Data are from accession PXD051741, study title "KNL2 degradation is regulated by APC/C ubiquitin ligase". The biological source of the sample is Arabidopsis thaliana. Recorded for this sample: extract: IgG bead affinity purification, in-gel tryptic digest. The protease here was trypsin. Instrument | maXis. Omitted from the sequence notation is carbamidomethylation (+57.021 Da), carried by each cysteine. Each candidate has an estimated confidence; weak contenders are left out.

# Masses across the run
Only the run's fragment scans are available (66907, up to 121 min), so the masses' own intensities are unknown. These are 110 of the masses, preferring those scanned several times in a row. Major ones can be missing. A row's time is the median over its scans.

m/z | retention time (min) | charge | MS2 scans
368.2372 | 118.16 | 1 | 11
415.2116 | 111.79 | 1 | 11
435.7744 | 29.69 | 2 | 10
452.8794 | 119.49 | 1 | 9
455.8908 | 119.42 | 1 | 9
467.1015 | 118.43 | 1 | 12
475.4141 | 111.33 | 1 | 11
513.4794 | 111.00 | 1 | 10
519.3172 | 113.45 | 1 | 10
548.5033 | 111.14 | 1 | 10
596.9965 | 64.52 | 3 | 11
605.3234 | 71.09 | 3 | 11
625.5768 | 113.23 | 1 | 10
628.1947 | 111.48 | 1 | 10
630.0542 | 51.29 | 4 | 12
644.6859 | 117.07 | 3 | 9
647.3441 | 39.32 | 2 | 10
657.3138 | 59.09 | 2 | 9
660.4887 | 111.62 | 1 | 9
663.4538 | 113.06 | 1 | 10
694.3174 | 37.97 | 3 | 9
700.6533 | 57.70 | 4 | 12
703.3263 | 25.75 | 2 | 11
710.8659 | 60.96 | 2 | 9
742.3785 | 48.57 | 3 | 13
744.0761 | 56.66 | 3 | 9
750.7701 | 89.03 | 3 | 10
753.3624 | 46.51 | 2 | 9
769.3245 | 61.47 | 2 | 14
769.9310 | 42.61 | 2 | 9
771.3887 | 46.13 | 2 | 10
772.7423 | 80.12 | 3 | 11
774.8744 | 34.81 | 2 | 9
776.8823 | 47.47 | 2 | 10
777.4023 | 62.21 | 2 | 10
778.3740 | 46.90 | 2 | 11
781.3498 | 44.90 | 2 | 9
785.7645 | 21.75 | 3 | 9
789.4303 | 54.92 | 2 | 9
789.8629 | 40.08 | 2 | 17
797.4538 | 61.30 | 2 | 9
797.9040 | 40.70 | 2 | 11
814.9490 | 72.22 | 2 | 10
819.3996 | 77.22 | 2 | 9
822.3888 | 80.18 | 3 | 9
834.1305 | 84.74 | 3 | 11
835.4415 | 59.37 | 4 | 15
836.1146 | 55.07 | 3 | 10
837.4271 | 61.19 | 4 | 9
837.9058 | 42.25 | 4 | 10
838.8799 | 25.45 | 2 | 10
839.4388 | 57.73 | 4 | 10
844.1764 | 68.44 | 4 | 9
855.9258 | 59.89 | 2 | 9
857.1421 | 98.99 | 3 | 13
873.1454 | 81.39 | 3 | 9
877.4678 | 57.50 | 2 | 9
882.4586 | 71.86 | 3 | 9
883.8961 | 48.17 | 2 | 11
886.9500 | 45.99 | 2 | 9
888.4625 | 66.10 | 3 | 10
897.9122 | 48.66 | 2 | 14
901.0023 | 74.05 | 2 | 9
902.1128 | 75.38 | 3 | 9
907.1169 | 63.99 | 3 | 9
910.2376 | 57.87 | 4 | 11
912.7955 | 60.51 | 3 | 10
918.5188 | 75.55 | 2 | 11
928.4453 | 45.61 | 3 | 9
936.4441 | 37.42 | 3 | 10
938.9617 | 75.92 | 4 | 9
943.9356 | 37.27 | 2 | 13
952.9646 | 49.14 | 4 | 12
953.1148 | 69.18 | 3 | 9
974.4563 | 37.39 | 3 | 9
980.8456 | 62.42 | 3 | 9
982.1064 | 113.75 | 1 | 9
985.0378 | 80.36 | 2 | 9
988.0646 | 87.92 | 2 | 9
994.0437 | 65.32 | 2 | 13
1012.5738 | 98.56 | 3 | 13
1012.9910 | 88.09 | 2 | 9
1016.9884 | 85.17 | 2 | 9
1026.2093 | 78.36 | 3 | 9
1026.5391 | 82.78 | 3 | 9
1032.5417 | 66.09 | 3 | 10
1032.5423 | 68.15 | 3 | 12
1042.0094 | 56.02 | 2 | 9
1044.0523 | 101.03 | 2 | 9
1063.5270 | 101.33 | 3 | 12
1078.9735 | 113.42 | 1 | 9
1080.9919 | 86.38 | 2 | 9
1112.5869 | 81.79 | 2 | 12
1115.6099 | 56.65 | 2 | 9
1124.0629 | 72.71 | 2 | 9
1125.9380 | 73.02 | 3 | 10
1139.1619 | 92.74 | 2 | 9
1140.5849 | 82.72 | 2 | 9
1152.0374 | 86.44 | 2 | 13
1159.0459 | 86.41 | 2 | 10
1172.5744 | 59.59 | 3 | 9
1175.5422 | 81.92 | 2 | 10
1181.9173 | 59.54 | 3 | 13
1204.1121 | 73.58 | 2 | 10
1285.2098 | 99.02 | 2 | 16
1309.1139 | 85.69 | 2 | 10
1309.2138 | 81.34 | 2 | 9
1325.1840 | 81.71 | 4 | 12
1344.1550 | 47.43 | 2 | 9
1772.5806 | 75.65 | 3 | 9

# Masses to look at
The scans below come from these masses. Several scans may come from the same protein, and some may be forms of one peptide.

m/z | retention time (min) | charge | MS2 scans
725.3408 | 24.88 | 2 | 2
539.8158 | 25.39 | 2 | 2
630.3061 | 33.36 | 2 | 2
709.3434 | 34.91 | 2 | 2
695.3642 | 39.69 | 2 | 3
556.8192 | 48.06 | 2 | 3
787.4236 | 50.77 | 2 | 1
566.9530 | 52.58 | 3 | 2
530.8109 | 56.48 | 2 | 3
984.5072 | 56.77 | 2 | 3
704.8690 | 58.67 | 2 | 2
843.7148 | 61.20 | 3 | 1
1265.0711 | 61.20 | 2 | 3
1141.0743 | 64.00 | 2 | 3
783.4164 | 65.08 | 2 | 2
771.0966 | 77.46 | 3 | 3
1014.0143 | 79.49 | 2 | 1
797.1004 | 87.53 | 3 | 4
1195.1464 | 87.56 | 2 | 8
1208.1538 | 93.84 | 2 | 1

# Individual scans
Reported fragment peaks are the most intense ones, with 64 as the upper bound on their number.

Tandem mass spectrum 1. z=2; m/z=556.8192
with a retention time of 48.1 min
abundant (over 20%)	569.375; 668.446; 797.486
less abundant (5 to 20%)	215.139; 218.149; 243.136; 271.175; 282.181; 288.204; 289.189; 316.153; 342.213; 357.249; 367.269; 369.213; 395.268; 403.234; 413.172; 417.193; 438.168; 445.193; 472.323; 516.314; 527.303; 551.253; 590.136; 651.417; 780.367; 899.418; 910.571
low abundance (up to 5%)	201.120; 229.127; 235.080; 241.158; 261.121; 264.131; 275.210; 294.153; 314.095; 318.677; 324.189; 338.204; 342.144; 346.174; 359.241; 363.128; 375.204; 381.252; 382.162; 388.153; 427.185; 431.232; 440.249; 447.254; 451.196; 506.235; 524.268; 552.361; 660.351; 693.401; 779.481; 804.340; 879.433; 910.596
Identified fragments:
m/z 215.139: int. LE-CO
m/z 243.136: int. LE
m/z 271.175: y2-NH3
m/z 282.181: int. PIA
m/z 288.204: y2
m/z 316.153: b3
m/z 342.213: y3-NH3
m/z 359.241: y3
m/z 381.252: int. VPIA
m/z 395.268: int. PIAI
m/z 427.185: b4-H2O
m/z 445.193: b4
m/z 472.323: y4
m/z 552.361: y5-NH3
m/z 569.375: y5
m/z 651.417: y6-NH3
m/z 668.446: y6
m/z 779.481: y7-H2O
m/z 797.486: y7
m/z 910.571: y8
Leading candidate: SDLEVPIAIR
Match probability: 99%
From: Proline--tRNA ligase, cytoplasmic (At3g62120, Q9M1R2)

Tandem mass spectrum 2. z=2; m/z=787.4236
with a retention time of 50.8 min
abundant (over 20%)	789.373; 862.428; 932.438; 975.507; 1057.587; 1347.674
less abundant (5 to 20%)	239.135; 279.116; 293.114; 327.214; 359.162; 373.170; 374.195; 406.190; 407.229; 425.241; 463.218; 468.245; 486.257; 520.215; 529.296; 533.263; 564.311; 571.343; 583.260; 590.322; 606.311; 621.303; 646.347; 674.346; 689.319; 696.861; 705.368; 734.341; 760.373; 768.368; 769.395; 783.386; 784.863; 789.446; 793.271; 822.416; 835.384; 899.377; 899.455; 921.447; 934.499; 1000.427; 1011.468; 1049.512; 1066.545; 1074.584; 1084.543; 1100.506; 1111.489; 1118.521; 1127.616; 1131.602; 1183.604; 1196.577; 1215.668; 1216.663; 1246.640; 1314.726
Identified fragments:
m/z 373.170: int. TDGV
m/z 425.241: b4-H2O
m/z 533.263: y4
m/z 646.347: y5
m/z 674.346: y12++
m/z 862.428: y7
m/z 975.507: y8
m/z 1074.584: y9
m/z 1131.602: y10
m/z 1246.640: y11
m/z 1347.674: y12
Leading candidate: IITDGVITDLQETR
Match probability: 99%
From: Protein BONZAI 2 (BON2, Q5S1W2)

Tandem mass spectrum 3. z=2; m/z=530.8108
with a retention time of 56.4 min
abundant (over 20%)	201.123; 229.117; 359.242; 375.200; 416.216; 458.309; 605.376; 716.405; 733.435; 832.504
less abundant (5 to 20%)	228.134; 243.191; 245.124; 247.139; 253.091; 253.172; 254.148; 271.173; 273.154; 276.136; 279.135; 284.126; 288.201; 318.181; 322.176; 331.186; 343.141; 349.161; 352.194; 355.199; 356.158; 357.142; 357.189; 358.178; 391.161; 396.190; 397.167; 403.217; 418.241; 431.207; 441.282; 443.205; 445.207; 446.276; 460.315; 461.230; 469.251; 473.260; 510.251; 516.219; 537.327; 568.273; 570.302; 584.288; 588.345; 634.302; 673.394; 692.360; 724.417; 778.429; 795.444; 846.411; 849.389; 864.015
Identified fragments:
m/z 201.123: a2
m/z 228.134: int. VQ
m/z 229.117: b2
m/z 271.173: y2-NH3
m/z 276.136: int. QF
m/z 288.201: y2
m/z 318.181: int. FVA
m/z 359.242: y3
m/z 375.200: int. VQF
m/z 441.282: y4-NH3
m/z 458.309: y4
m/z 588.345: y5-NH3
m/z 605.376: y5
m/z 716.405: y6-NH3
m/z 733.435: y6
m/z 832.504: y7
Leading candidate: DIVQFVALR
Match probability: 99%
From: Protein BONZAI 2 (BON2, Q5S1W2) (or a close relative)

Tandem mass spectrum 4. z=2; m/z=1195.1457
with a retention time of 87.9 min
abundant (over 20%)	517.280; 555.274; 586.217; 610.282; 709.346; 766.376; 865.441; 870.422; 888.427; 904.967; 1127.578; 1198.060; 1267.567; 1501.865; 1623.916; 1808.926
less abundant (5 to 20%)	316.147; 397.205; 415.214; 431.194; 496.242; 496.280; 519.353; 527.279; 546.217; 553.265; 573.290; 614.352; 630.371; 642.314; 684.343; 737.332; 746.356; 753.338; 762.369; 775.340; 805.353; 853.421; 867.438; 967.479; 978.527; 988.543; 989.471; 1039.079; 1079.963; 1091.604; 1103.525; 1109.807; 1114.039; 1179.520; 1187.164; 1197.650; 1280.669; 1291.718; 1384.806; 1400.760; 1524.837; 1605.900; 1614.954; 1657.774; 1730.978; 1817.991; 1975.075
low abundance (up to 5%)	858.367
Identified fragments:
m/z 316.147: b3
m/z 397.205: b4-H2O
m/z 415.214: b4
m/z 496.242: y4
m/z 553.265: y5
m/z 555.274: b6-H2O
m/z 573.290: b6
m/z 610.282: y6
m/z 642.314: b7-H2O
m/z 709.346: y7
m/z 766.376: y8
m/z 775.340: b8
m/z 865.441: y9
m/z 870.422: b9-H2O
m/z 888.427: b9
m/z 967.479: b10-H2O
m/z 978.527: y10
m/z 1091.604: y11
m/z 1280.669: b13-H2O
m/z 1291.718: y13
m/z 1501.865: y15
m/z 1524.837: b15
m/z 1605.900: b16-H2O
m/z 1614.954: y16
m/z 1623.916: b16
m/z 1975.075: y20
Leading candidate: DSIVSASDLPLSILIVGVGGADYK
Match probability: 98%
From: Protein BONZAI 2 (BON2, Q5S1W2)

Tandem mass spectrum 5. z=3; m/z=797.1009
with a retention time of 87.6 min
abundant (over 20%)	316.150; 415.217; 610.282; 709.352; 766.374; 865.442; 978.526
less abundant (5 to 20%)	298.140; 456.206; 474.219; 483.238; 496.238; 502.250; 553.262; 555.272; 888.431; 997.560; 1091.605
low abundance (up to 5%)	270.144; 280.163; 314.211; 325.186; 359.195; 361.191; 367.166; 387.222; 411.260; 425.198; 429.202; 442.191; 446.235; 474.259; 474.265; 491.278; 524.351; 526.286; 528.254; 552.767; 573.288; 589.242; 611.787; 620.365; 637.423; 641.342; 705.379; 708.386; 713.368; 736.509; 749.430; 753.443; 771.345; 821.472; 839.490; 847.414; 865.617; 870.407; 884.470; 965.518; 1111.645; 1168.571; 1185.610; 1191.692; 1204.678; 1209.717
Same neutral mass as scan 4, at another charge and at about the same time. Recurring here: scan 4's y4, y5, y6, y7, y8, y9, y10 and y11.
Identified fragments:
m/z 298.140: b3-H2O
m/z 316.150: b3
m/z 387.222: a4
m/z 411.260: int. LPLS
m/z 415.217: b4
m/z 425.198: y3
m/z 474.259: a5
m/z 496.238: y4
m/z 502.250: b5
m/z 553.262: y5
m/z 555.272: b6-H2O
m/z 573.288: b6
m/z 610.282: y6
m/z 637.423: int. PLSILI
m/z 709.352: y7
m/z 766.374: y8
m/z 865.442: y9
m/z 888.431: b9
m/z 978.526: y10
m/z 1091.605: y11
m/z 1185.610: b12
Leading candidate: DSIVSASDLPLSILIVGVGGADYK
Match probability: 99%
From: Protein BONZAI 2 (BON2, Q5S1W2)

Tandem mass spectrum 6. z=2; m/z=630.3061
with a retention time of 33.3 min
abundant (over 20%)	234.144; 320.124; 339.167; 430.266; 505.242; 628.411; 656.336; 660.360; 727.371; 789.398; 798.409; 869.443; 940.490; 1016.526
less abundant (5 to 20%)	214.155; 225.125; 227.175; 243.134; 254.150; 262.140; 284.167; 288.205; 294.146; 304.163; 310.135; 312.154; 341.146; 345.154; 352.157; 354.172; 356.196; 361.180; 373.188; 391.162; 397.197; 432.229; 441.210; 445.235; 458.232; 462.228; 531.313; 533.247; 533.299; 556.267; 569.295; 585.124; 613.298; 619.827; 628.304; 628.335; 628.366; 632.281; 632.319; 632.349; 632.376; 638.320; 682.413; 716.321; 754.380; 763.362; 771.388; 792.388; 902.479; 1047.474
Identified fragments:
m/z 304.163: y2
m/z 320.124: b3
m/z 361.180: y3
m/z 391.162: b4
m/z 441.210: y4-NH3
m/z 458.232: y4
m/z 462.228: y10-NH3++
m/z 638.320: y6-H2O
m/z 656.336: y6
m/z 727.371: y7
m/z 798.409: y8
m/z 869.443: y9
m/z 940.490: y10
Leading candidate: DGFAAAAPTPGER
Match probability: 99%
From: NO-associated protein 1, chloroplastic/mitochondrial (NOA1, Q66GP9)

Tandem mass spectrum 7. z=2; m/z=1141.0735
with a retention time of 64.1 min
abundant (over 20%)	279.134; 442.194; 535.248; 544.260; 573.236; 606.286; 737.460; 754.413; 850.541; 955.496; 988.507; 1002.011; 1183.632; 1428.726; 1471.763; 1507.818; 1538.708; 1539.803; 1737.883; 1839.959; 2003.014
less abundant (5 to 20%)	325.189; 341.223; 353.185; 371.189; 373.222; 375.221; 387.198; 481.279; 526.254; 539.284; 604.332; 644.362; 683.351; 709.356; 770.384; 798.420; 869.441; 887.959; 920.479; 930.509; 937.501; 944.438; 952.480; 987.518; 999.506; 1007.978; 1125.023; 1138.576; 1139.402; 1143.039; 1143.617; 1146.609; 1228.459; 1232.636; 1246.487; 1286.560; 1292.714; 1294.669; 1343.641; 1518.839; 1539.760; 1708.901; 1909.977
Identified fragments:
m/z 279.134: y2
m/z 442.194: y3
m/z 526.254: b5-H2O
m/z 544.260: b5
m/z 573.236: y4
m/z 869.441: y15++
m/z 920.479: b17++
m/z 1002.011: b18++
m/z 1292.714: b12
m/z 1343.641: y11
m/z 1708.901: b16
m/z 1737.883: y15
m/z 1839.959: b17
m/z 2003.014: b18
Leading candidate: SDLEVPIAIRPTSETVMYPY
Match probability: 90%
From: Proline--tRNA ligase, cytoplasmic (At3g62120, Q9M1R2)

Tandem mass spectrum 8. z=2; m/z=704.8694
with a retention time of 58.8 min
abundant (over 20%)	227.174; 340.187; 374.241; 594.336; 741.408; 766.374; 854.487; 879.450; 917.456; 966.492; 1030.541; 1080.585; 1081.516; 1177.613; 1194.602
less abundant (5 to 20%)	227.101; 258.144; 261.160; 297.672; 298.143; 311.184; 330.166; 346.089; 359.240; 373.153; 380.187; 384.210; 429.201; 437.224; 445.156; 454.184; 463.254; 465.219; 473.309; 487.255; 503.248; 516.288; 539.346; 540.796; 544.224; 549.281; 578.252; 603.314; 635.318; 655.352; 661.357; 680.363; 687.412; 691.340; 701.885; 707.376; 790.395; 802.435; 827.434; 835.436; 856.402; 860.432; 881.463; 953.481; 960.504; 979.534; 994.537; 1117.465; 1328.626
Identified fragments:
m/z 330.166: int. TLD
m/z 359.240: y3
m/z 429.201: int. EDAI
m/z 603.314: y5
m/z 766.374: y6
m/z 879.450: y7
m/z 917.456: b8-H2O
m/z 966.492: y8
m/z 1081.516: y9
m/z 1194.602: y10
Leading candidate: LTLDSLYEDAIR
Match probability: 99%
From: Putative clathrin assembly protein At5g35200 (At5g35200, Q9LHS0)

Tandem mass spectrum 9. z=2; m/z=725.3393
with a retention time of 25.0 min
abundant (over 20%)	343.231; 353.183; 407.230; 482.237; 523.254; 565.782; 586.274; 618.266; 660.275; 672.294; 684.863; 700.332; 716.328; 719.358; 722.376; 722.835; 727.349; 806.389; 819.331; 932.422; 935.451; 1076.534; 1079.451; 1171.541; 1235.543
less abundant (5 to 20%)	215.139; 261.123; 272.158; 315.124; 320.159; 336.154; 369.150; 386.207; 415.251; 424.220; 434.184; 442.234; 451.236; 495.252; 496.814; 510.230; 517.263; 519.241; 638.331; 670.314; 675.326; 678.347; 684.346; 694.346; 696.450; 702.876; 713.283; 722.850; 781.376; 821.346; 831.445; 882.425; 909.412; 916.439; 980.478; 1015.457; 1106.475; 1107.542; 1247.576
Identified fragments:
m/z 215.139: b2
m/z 272.158: b3
m/z 434.184: y4
m/z 586.274: y11-CH4SO++
m/z 618.266: y11++
m/z 672.294: y6
m/z 716.328: precursor-H2O++
m/z 819.331: y7
m/z 932.422: y8
m/z 1015.457: y9-CH4SO
m/z 1079.451: y9
m/z 1171.541: y11-CH4SO
m/z 1235.543: y11
Leading candidate: TIGVM(+15.99)IM(+15.99)THGDDK
Match probability: 90%
From: Proline--tRNA ligase, cytoplasmic (At3g62120, Q9M1R2)

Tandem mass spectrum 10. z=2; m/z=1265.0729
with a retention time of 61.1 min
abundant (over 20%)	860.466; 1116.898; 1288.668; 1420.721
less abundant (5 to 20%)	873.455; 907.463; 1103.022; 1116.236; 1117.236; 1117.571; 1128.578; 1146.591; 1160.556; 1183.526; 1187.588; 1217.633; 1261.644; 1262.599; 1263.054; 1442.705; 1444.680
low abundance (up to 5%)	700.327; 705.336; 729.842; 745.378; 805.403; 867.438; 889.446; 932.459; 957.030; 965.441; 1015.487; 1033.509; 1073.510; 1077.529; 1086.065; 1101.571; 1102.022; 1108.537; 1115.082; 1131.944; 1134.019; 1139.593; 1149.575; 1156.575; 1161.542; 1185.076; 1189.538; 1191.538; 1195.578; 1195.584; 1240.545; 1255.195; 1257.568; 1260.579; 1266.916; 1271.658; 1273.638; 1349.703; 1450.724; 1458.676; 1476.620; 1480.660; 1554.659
Identified fragments:
m/z 700.327: b7
m/z 705.336: y6
m/z 889.446: y8
m/z 1480.660: y14
Leading candidate: DANTQGIYDACTATASALCEAGIR
Match probability: 60%
Next best: MMRTEYSSGQSKEM(+15.99)YEFRPR - 10%
Different peptides fit this precursor.
From: Proline--tRNA ligase, cytoplasmic (At3g62120, Q9M1R2), if the peptide is right

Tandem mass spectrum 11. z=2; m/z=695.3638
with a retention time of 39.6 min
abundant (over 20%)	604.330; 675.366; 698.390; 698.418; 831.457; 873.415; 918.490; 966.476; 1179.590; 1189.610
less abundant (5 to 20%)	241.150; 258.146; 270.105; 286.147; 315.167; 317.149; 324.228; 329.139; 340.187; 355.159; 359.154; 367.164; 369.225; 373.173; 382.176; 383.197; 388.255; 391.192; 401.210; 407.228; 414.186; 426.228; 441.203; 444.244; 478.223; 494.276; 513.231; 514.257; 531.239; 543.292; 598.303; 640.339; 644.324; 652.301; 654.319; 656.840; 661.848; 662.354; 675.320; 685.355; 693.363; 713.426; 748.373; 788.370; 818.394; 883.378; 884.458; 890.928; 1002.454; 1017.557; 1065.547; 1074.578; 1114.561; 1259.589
Identified fragments:
m/z 258.146: y2-NH3
m/z 315.167: int. SGVA
m/z 355.159: b4-H2O
m/z 359.154: int. DGVS
m/z 373.173: b4
m/z 388.255: y3
m/z 407.228: y8-H2O++
m/z 604.330: y5
m/z 675.366: y6
m/z 831.457: y8
m/z 918.490: y9
m/z 1017.557: y10
m/z 1074.578: y11
m/z 1189.610: y12
Leading candidate: SLDGVSGVASEIQK
Match probability: 99%
From: NO-associated protein 1, chloroplastic/mitochondrial (NOA1, Q66GP9)

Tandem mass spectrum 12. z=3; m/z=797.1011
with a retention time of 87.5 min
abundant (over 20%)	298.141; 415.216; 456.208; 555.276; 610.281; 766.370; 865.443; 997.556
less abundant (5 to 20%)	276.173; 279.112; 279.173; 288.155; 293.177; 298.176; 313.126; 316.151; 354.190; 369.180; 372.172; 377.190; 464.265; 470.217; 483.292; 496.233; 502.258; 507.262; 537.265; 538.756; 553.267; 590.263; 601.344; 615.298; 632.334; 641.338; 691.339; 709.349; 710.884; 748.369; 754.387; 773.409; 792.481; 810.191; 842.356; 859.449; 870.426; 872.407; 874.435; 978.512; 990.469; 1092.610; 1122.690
The same precursor as scan 5 and at about the same time. Shared peaks include scan 5's b5, y4, y5, y6, y7, y8, y9 and y10.
Identified fragments:
m/z 288.155: a3
m/z 298.141: b3-H2O
m/z 298.176: int. PLS
m/z 316.151: b3
m/z 415.216: b4
m/z 496.233: y4
m/z 502.258: b5
m/z 553.267: y5
m/z 555.276: b6-H2O
m/z 610.281: y6
m/z 691.339: y7-H2O
m/z 709.349: y7
m/z 748.369: y8-H2O
m/z 766.370: y8
m/z 865.443: y9
m/z 870.426: b9-H2O
m/z 978.512: y10
Leading candidate: DSIVSASDLPLSILIVGVGGADYK
Match probability: 90%
From: Protein BONZAI 2 (BON2, Q5S1W2)

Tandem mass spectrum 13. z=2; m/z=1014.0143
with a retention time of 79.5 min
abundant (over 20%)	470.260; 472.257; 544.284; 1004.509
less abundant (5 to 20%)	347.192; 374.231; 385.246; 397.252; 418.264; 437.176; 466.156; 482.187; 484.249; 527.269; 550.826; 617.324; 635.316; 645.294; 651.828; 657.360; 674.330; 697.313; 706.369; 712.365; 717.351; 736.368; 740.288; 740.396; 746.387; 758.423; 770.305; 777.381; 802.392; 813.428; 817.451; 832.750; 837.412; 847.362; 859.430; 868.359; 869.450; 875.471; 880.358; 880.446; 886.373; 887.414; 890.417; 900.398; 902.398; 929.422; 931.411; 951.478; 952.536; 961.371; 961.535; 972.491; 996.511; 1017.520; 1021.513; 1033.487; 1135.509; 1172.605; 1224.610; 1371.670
Identified fragments:
m/z 472.257: b5
m/z 544.284: y5
m/z 635.316: b6
m/z 657.360: y6
m/z 736.368: b7
m/z 837.412: b8
m/z 875.471: y8
m/z 1004.509: y9
m/z 1172.605: y11-H2O
Leading candidate: (+26.02)-FAGGLYTTSVEAFIPNTGR
Match probability: 40%
From: Proline--tRNA ligase, cytoplasmic (At3g62120, Q9M1R2), if the peptide is right

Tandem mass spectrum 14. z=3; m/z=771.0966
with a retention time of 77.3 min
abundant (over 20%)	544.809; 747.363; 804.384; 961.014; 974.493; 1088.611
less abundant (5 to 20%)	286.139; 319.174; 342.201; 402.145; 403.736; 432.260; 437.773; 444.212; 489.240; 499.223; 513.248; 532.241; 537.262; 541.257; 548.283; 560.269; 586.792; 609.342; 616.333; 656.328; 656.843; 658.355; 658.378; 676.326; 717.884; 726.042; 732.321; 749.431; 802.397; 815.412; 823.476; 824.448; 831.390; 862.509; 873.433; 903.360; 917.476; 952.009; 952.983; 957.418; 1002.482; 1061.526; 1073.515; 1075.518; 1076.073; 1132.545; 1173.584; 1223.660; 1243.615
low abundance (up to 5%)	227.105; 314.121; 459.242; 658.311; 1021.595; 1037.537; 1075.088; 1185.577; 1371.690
Identified fragments:
m/z 544.809: y9++
m/z 609.342: b6
m/z 749.431: y6
m/z 823.476: b8
m/z 862.509: y7
m/z 1088.611: y9
Leading candidate: MAPPLVTLLSAEPEIQYVALR
Match probability: 90%
From: Beta-adaptin-like protein B (BETAB-AD, Q9SUS3) (or a close relative)

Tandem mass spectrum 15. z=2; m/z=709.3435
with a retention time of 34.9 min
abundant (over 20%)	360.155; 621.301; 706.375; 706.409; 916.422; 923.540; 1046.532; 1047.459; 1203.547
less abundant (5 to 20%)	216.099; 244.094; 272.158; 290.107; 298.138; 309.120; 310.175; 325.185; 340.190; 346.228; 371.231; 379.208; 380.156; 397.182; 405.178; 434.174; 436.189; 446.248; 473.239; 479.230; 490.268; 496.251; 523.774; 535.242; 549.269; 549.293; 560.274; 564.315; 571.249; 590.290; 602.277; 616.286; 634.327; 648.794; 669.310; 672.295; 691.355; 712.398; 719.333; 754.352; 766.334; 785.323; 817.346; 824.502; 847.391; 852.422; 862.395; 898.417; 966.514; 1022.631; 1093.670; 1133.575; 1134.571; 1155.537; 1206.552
Compared with scan 9, the neutral mass is about 31.99 Da lighter. Shared peaks include that scan's b3 and y6. Shifted by that mass, divided by the ion's charge: that scan's y9 to 1047.459, y11 to 1203.547, y11++ to 602.277.
Identified fragments:
m/z 272.158: b3
m/z 371.231: b4
m/z 571.249: y5
m/z 602.277: y11++
m/z 672.295: y6
m/z 785.323: y7-H2O
m/z 898.417: y8-H2O
m/z 916.422: y8
m/z 1047.459: y9
m/z 1203.547: y11
Leading candidate: TIGVMIMTHGDDK
Match probability: 99%
From: Proline--tRNA ligase, cytoplasmic (At3g62120, Q9M1R2)

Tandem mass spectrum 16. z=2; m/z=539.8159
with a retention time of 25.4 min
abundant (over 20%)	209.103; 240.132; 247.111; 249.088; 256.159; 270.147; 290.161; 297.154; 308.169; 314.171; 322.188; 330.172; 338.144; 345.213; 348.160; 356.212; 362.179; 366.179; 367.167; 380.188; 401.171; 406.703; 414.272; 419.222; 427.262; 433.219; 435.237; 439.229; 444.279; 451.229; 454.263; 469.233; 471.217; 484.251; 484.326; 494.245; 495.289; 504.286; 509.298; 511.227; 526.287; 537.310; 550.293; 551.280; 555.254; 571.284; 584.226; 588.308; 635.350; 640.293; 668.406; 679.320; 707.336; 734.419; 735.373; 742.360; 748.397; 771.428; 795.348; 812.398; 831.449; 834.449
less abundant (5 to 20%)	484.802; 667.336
Identified fragments:
m/z 314.171: b3
m/z 345.213: y3
m/z 444.279: y4
m/z 495.289: y9-H2O++
m/z 635.350: b6
m/z 734.419: b7
Leading candidate: ALEIHAVPTK
Match probability: 85%
From: NO-associated protein 1, chloroplastic/mitochondrial (NOA1, Q66GP9)

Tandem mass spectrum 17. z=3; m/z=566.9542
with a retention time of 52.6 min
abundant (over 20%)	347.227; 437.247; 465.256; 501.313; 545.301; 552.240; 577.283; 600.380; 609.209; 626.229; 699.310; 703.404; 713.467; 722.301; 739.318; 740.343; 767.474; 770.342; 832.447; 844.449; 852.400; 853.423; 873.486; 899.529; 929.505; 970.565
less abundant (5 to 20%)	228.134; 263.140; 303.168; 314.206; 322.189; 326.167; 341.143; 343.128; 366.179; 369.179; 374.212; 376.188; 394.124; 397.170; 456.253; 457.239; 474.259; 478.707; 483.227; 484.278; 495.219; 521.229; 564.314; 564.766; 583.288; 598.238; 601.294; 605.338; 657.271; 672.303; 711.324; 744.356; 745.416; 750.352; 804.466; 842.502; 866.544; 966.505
Identified fragments:
m/z 347.227: y3
m/z 366.179: b3
m/z 456.253: y8-H2O++
m/z 465.256: y8++
m/z 495.219: b4
m/z 552.240: b5
m/z 699.310: b6
m/z 703.404: y6
m/z 770.342: b7
m/z 832.447: y7
m/z 929.505: y8
Leading candidate: DHIEGFAPEVAWVTK
Match probability: 99%
From: Proline--tRNA ligase, cytoplasmic (At3g62120, Q9M1R2)

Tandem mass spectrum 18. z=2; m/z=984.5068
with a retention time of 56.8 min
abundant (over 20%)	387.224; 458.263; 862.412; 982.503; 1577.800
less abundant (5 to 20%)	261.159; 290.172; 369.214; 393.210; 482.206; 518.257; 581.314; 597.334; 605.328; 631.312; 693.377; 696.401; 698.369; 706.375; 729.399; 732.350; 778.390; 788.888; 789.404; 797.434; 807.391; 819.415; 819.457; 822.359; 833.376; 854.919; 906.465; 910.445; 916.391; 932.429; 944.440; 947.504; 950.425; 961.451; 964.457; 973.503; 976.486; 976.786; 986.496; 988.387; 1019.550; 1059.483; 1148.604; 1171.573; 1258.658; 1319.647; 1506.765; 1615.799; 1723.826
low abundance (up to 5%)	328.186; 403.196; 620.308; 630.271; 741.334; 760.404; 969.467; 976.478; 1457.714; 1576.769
Identified fragments:
m/z 620.308: y5
m/z 698.369: b7
m/z 778.390: y13++
m/z 797.434: b8
m/z 1171.573: y9
Leading candidate: AIVEVGEVLQFYDSDKR
Match probability: 90%
From: Protein BONZAI 2 (BON2, Q5S1W2)

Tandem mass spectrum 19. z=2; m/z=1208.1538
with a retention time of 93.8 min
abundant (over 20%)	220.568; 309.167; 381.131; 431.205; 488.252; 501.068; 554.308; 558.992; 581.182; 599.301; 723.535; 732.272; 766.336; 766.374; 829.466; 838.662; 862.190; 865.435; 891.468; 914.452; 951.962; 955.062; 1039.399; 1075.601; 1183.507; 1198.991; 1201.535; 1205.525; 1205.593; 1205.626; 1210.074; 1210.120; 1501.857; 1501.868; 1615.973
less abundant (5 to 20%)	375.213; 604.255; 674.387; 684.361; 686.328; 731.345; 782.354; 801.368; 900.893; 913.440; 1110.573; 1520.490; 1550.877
Identified fragments: none made
Leading candidate: unidentified

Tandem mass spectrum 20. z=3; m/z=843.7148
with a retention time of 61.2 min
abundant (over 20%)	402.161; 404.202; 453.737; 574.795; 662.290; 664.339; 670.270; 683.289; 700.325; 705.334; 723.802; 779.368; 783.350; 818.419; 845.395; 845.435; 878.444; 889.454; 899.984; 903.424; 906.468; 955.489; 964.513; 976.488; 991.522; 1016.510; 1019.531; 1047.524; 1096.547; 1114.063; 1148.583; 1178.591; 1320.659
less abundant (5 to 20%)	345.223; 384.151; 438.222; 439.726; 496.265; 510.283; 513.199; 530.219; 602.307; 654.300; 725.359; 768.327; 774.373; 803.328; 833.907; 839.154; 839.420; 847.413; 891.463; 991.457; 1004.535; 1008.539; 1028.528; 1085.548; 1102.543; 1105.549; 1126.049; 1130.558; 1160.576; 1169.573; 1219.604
Identified fragments:
m/z 345.223: y3
m/z 384.151: b4-H2O
m/z 402.161: b4
m/z 513.199: b5-NH3
m/z 530.219: b5
m/z 574.795: y11++
m/z 700.325: b7
m/z 705.334: y6
m/z 818.419: y7
m/z 889.454: y8
m/z 976.488: y9
m/z 991.457: y19-H2O++
m/z 1047.524: y10
m/z 1130.558: y11-H2O
m/z 1148.583: y11
m/z 1219.604: y12
m/z 1320.659: y13
Leading candidate: DANTQGIYDACTATASALCEAGIR
Match probability: 99%
From: Proline--tRNA ligase, cytoplasmic (At3g62120, Q9M1R2)

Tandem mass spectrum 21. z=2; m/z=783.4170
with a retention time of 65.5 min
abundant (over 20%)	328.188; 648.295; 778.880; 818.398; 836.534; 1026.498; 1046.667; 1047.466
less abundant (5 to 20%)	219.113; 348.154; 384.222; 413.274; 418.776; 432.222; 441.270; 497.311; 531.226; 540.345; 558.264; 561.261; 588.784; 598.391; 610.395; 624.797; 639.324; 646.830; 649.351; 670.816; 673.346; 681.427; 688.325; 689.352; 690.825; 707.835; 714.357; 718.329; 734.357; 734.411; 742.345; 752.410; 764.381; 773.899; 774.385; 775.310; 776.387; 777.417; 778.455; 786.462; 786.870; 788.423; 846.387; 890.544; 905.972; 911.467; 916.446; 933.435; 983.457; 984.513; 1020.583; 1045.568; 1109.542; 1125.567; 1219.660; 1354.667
Identified fragments:
m/z 328.188: b3
m/z 413.274: a4
m/z 441.270: b4
m/z 540.345: b5
m/z 911.467: y8
m/z 1026.498: y9
m/z 1125.567: y10
Leading candidate: LVDIVDFNGSFLAR
Match probability: 90%
From: NO-associated protein 1, chloroplastic/mitochondrial (NOA1, Q66GP9)

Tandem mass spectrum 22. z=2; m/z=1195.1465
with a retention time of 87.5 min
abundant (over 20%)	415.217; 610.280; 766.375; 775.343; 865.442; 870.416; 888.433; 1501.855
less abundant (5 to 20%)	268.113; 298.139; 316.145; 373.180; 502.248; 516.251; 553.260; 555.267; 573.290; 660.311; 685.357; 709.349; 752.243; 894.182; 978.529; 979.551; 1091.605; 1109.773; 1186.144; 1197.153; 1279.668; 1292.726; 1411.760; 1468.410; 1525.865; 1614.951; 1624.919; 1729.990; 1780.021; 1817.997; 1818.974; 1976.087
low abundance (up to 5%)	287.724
Same precursor as scan 4 and at about the same time. The peaks in common include scan 4's y6, y7, y8, y9, y10, y11, y15 and y16.
Identified fragments:
m/z 298.139: b3-H2O
m/z 316.145: b3
m/z 415.217: b4
m/z 502.248: b5
m/z 553.260: y5
m/z 555.267: b6-H2O
m/z 573.290: b6
m/z 610.280: y6
m/z 660.311: b7
m/z 709.349: y7
m/z 766.375: y8
m/z 775.343: b8
m/z 865.442: y9
m/z 870.416: b9-H2O
m/z 888.433: b9
m/z 978.529: y10
m/z 1091.605: y11
m/z 1186.144: precursor-H2O++
m/z 1411.760: b14
m/z 1501.855: y15
m/z 1614.951: y16
m/z 1729.990: y17
m/z 1780.021: b18
Leading candidate: DSIVSASDLPLSILIVGVGGADYK
Match probability: 99%
From: Protein BONZAI 2 (BON2, Q5S1W2)

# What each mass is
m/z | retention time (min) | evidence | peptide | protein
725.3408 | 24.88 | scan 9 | TIGVM(+15.99)IM(+15.99)THGDDK | At3g62120
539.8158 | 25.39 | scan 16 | ALEIHAVPTK | NOA1
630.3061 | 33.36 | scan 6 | DGFAAAAPTPGER | NOA1
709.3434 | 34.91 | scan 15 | TIGVMIMTHGDDK | At3g62120
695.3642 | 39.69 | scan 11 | SLDGVSGVASEIQK | NOA1
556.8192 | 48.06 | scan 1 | SDLEVPIAIR | At3g62120
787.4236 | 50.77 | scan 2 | IITDGVITDLQETR | BON2
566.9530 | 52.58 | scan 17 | DHIEGFAPEVAWVTK | At3g62120
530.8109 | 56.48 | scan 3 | DIVQFVALR | BON2 (or a close relative)
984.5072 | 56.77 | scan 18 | AIVEVGEVLQFYDSDKR | BON2
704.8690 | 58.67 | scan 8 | LTLDSLYEDAIR | At5g35200
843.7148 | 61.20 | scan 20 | DANTQGIYDACTATASALCEAGIR | At3g62120
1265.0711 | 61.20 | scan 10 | DANTQGIYDACTATASALCEAGIR (uncertain) | At3g62120, if the peptide is right
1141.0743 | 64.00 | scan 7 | SDLEVPIAIRPTSETVMYPY | At3g62120
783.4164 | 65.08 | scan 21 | LVDIVDFNGSFLAR | NOA1
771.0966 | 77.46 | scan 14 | MAPPLVTLLSAEPEIQYVALR | BETAB-AD (or a close relative)
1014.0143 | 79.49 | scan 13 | (+26.02)-FAGGLYTTSVEAFIPNTGR (only a guess) | At3g62120, if the peptide is right
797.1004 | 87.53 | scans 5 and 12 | DSIVSASDLPLSILIVGVGGADYK | BON2
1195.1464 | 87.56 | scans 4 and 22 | DSIVSASDLPLSILIVGVGGADYK | BON2
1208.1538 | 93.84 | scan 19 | no label | -

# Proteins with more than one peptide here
- Scans 1, 7, 9, 15, 17 and 20: 5 peptides of Proline--tRNA ligase, cytoplasmic (At3g62120, Q9M1R2). These scans cover residues 125-139, 143-162, 310-322 and 344-367 of its 530 residues. Scans 10 and 13 may belong here too.
- Scans 2, 3, 4, 5, 12, 18 and 22: 4 peptides of Protein BONZAI 2 (BON2, Q5S1W2). These scans cover residues 379-395, 477-514 and 538-546 of its 586 residues. 1 of the peptides could also come from a close relative.
- Scans 6, 11, 16 and 21: 4 peptides of NO-associated protein 1, chloroplastic/mitochondrial (NOA1, Q66GP9). These scans cover residues 54-66, 195-208, 262-275 and 426-435 of its 561 residues.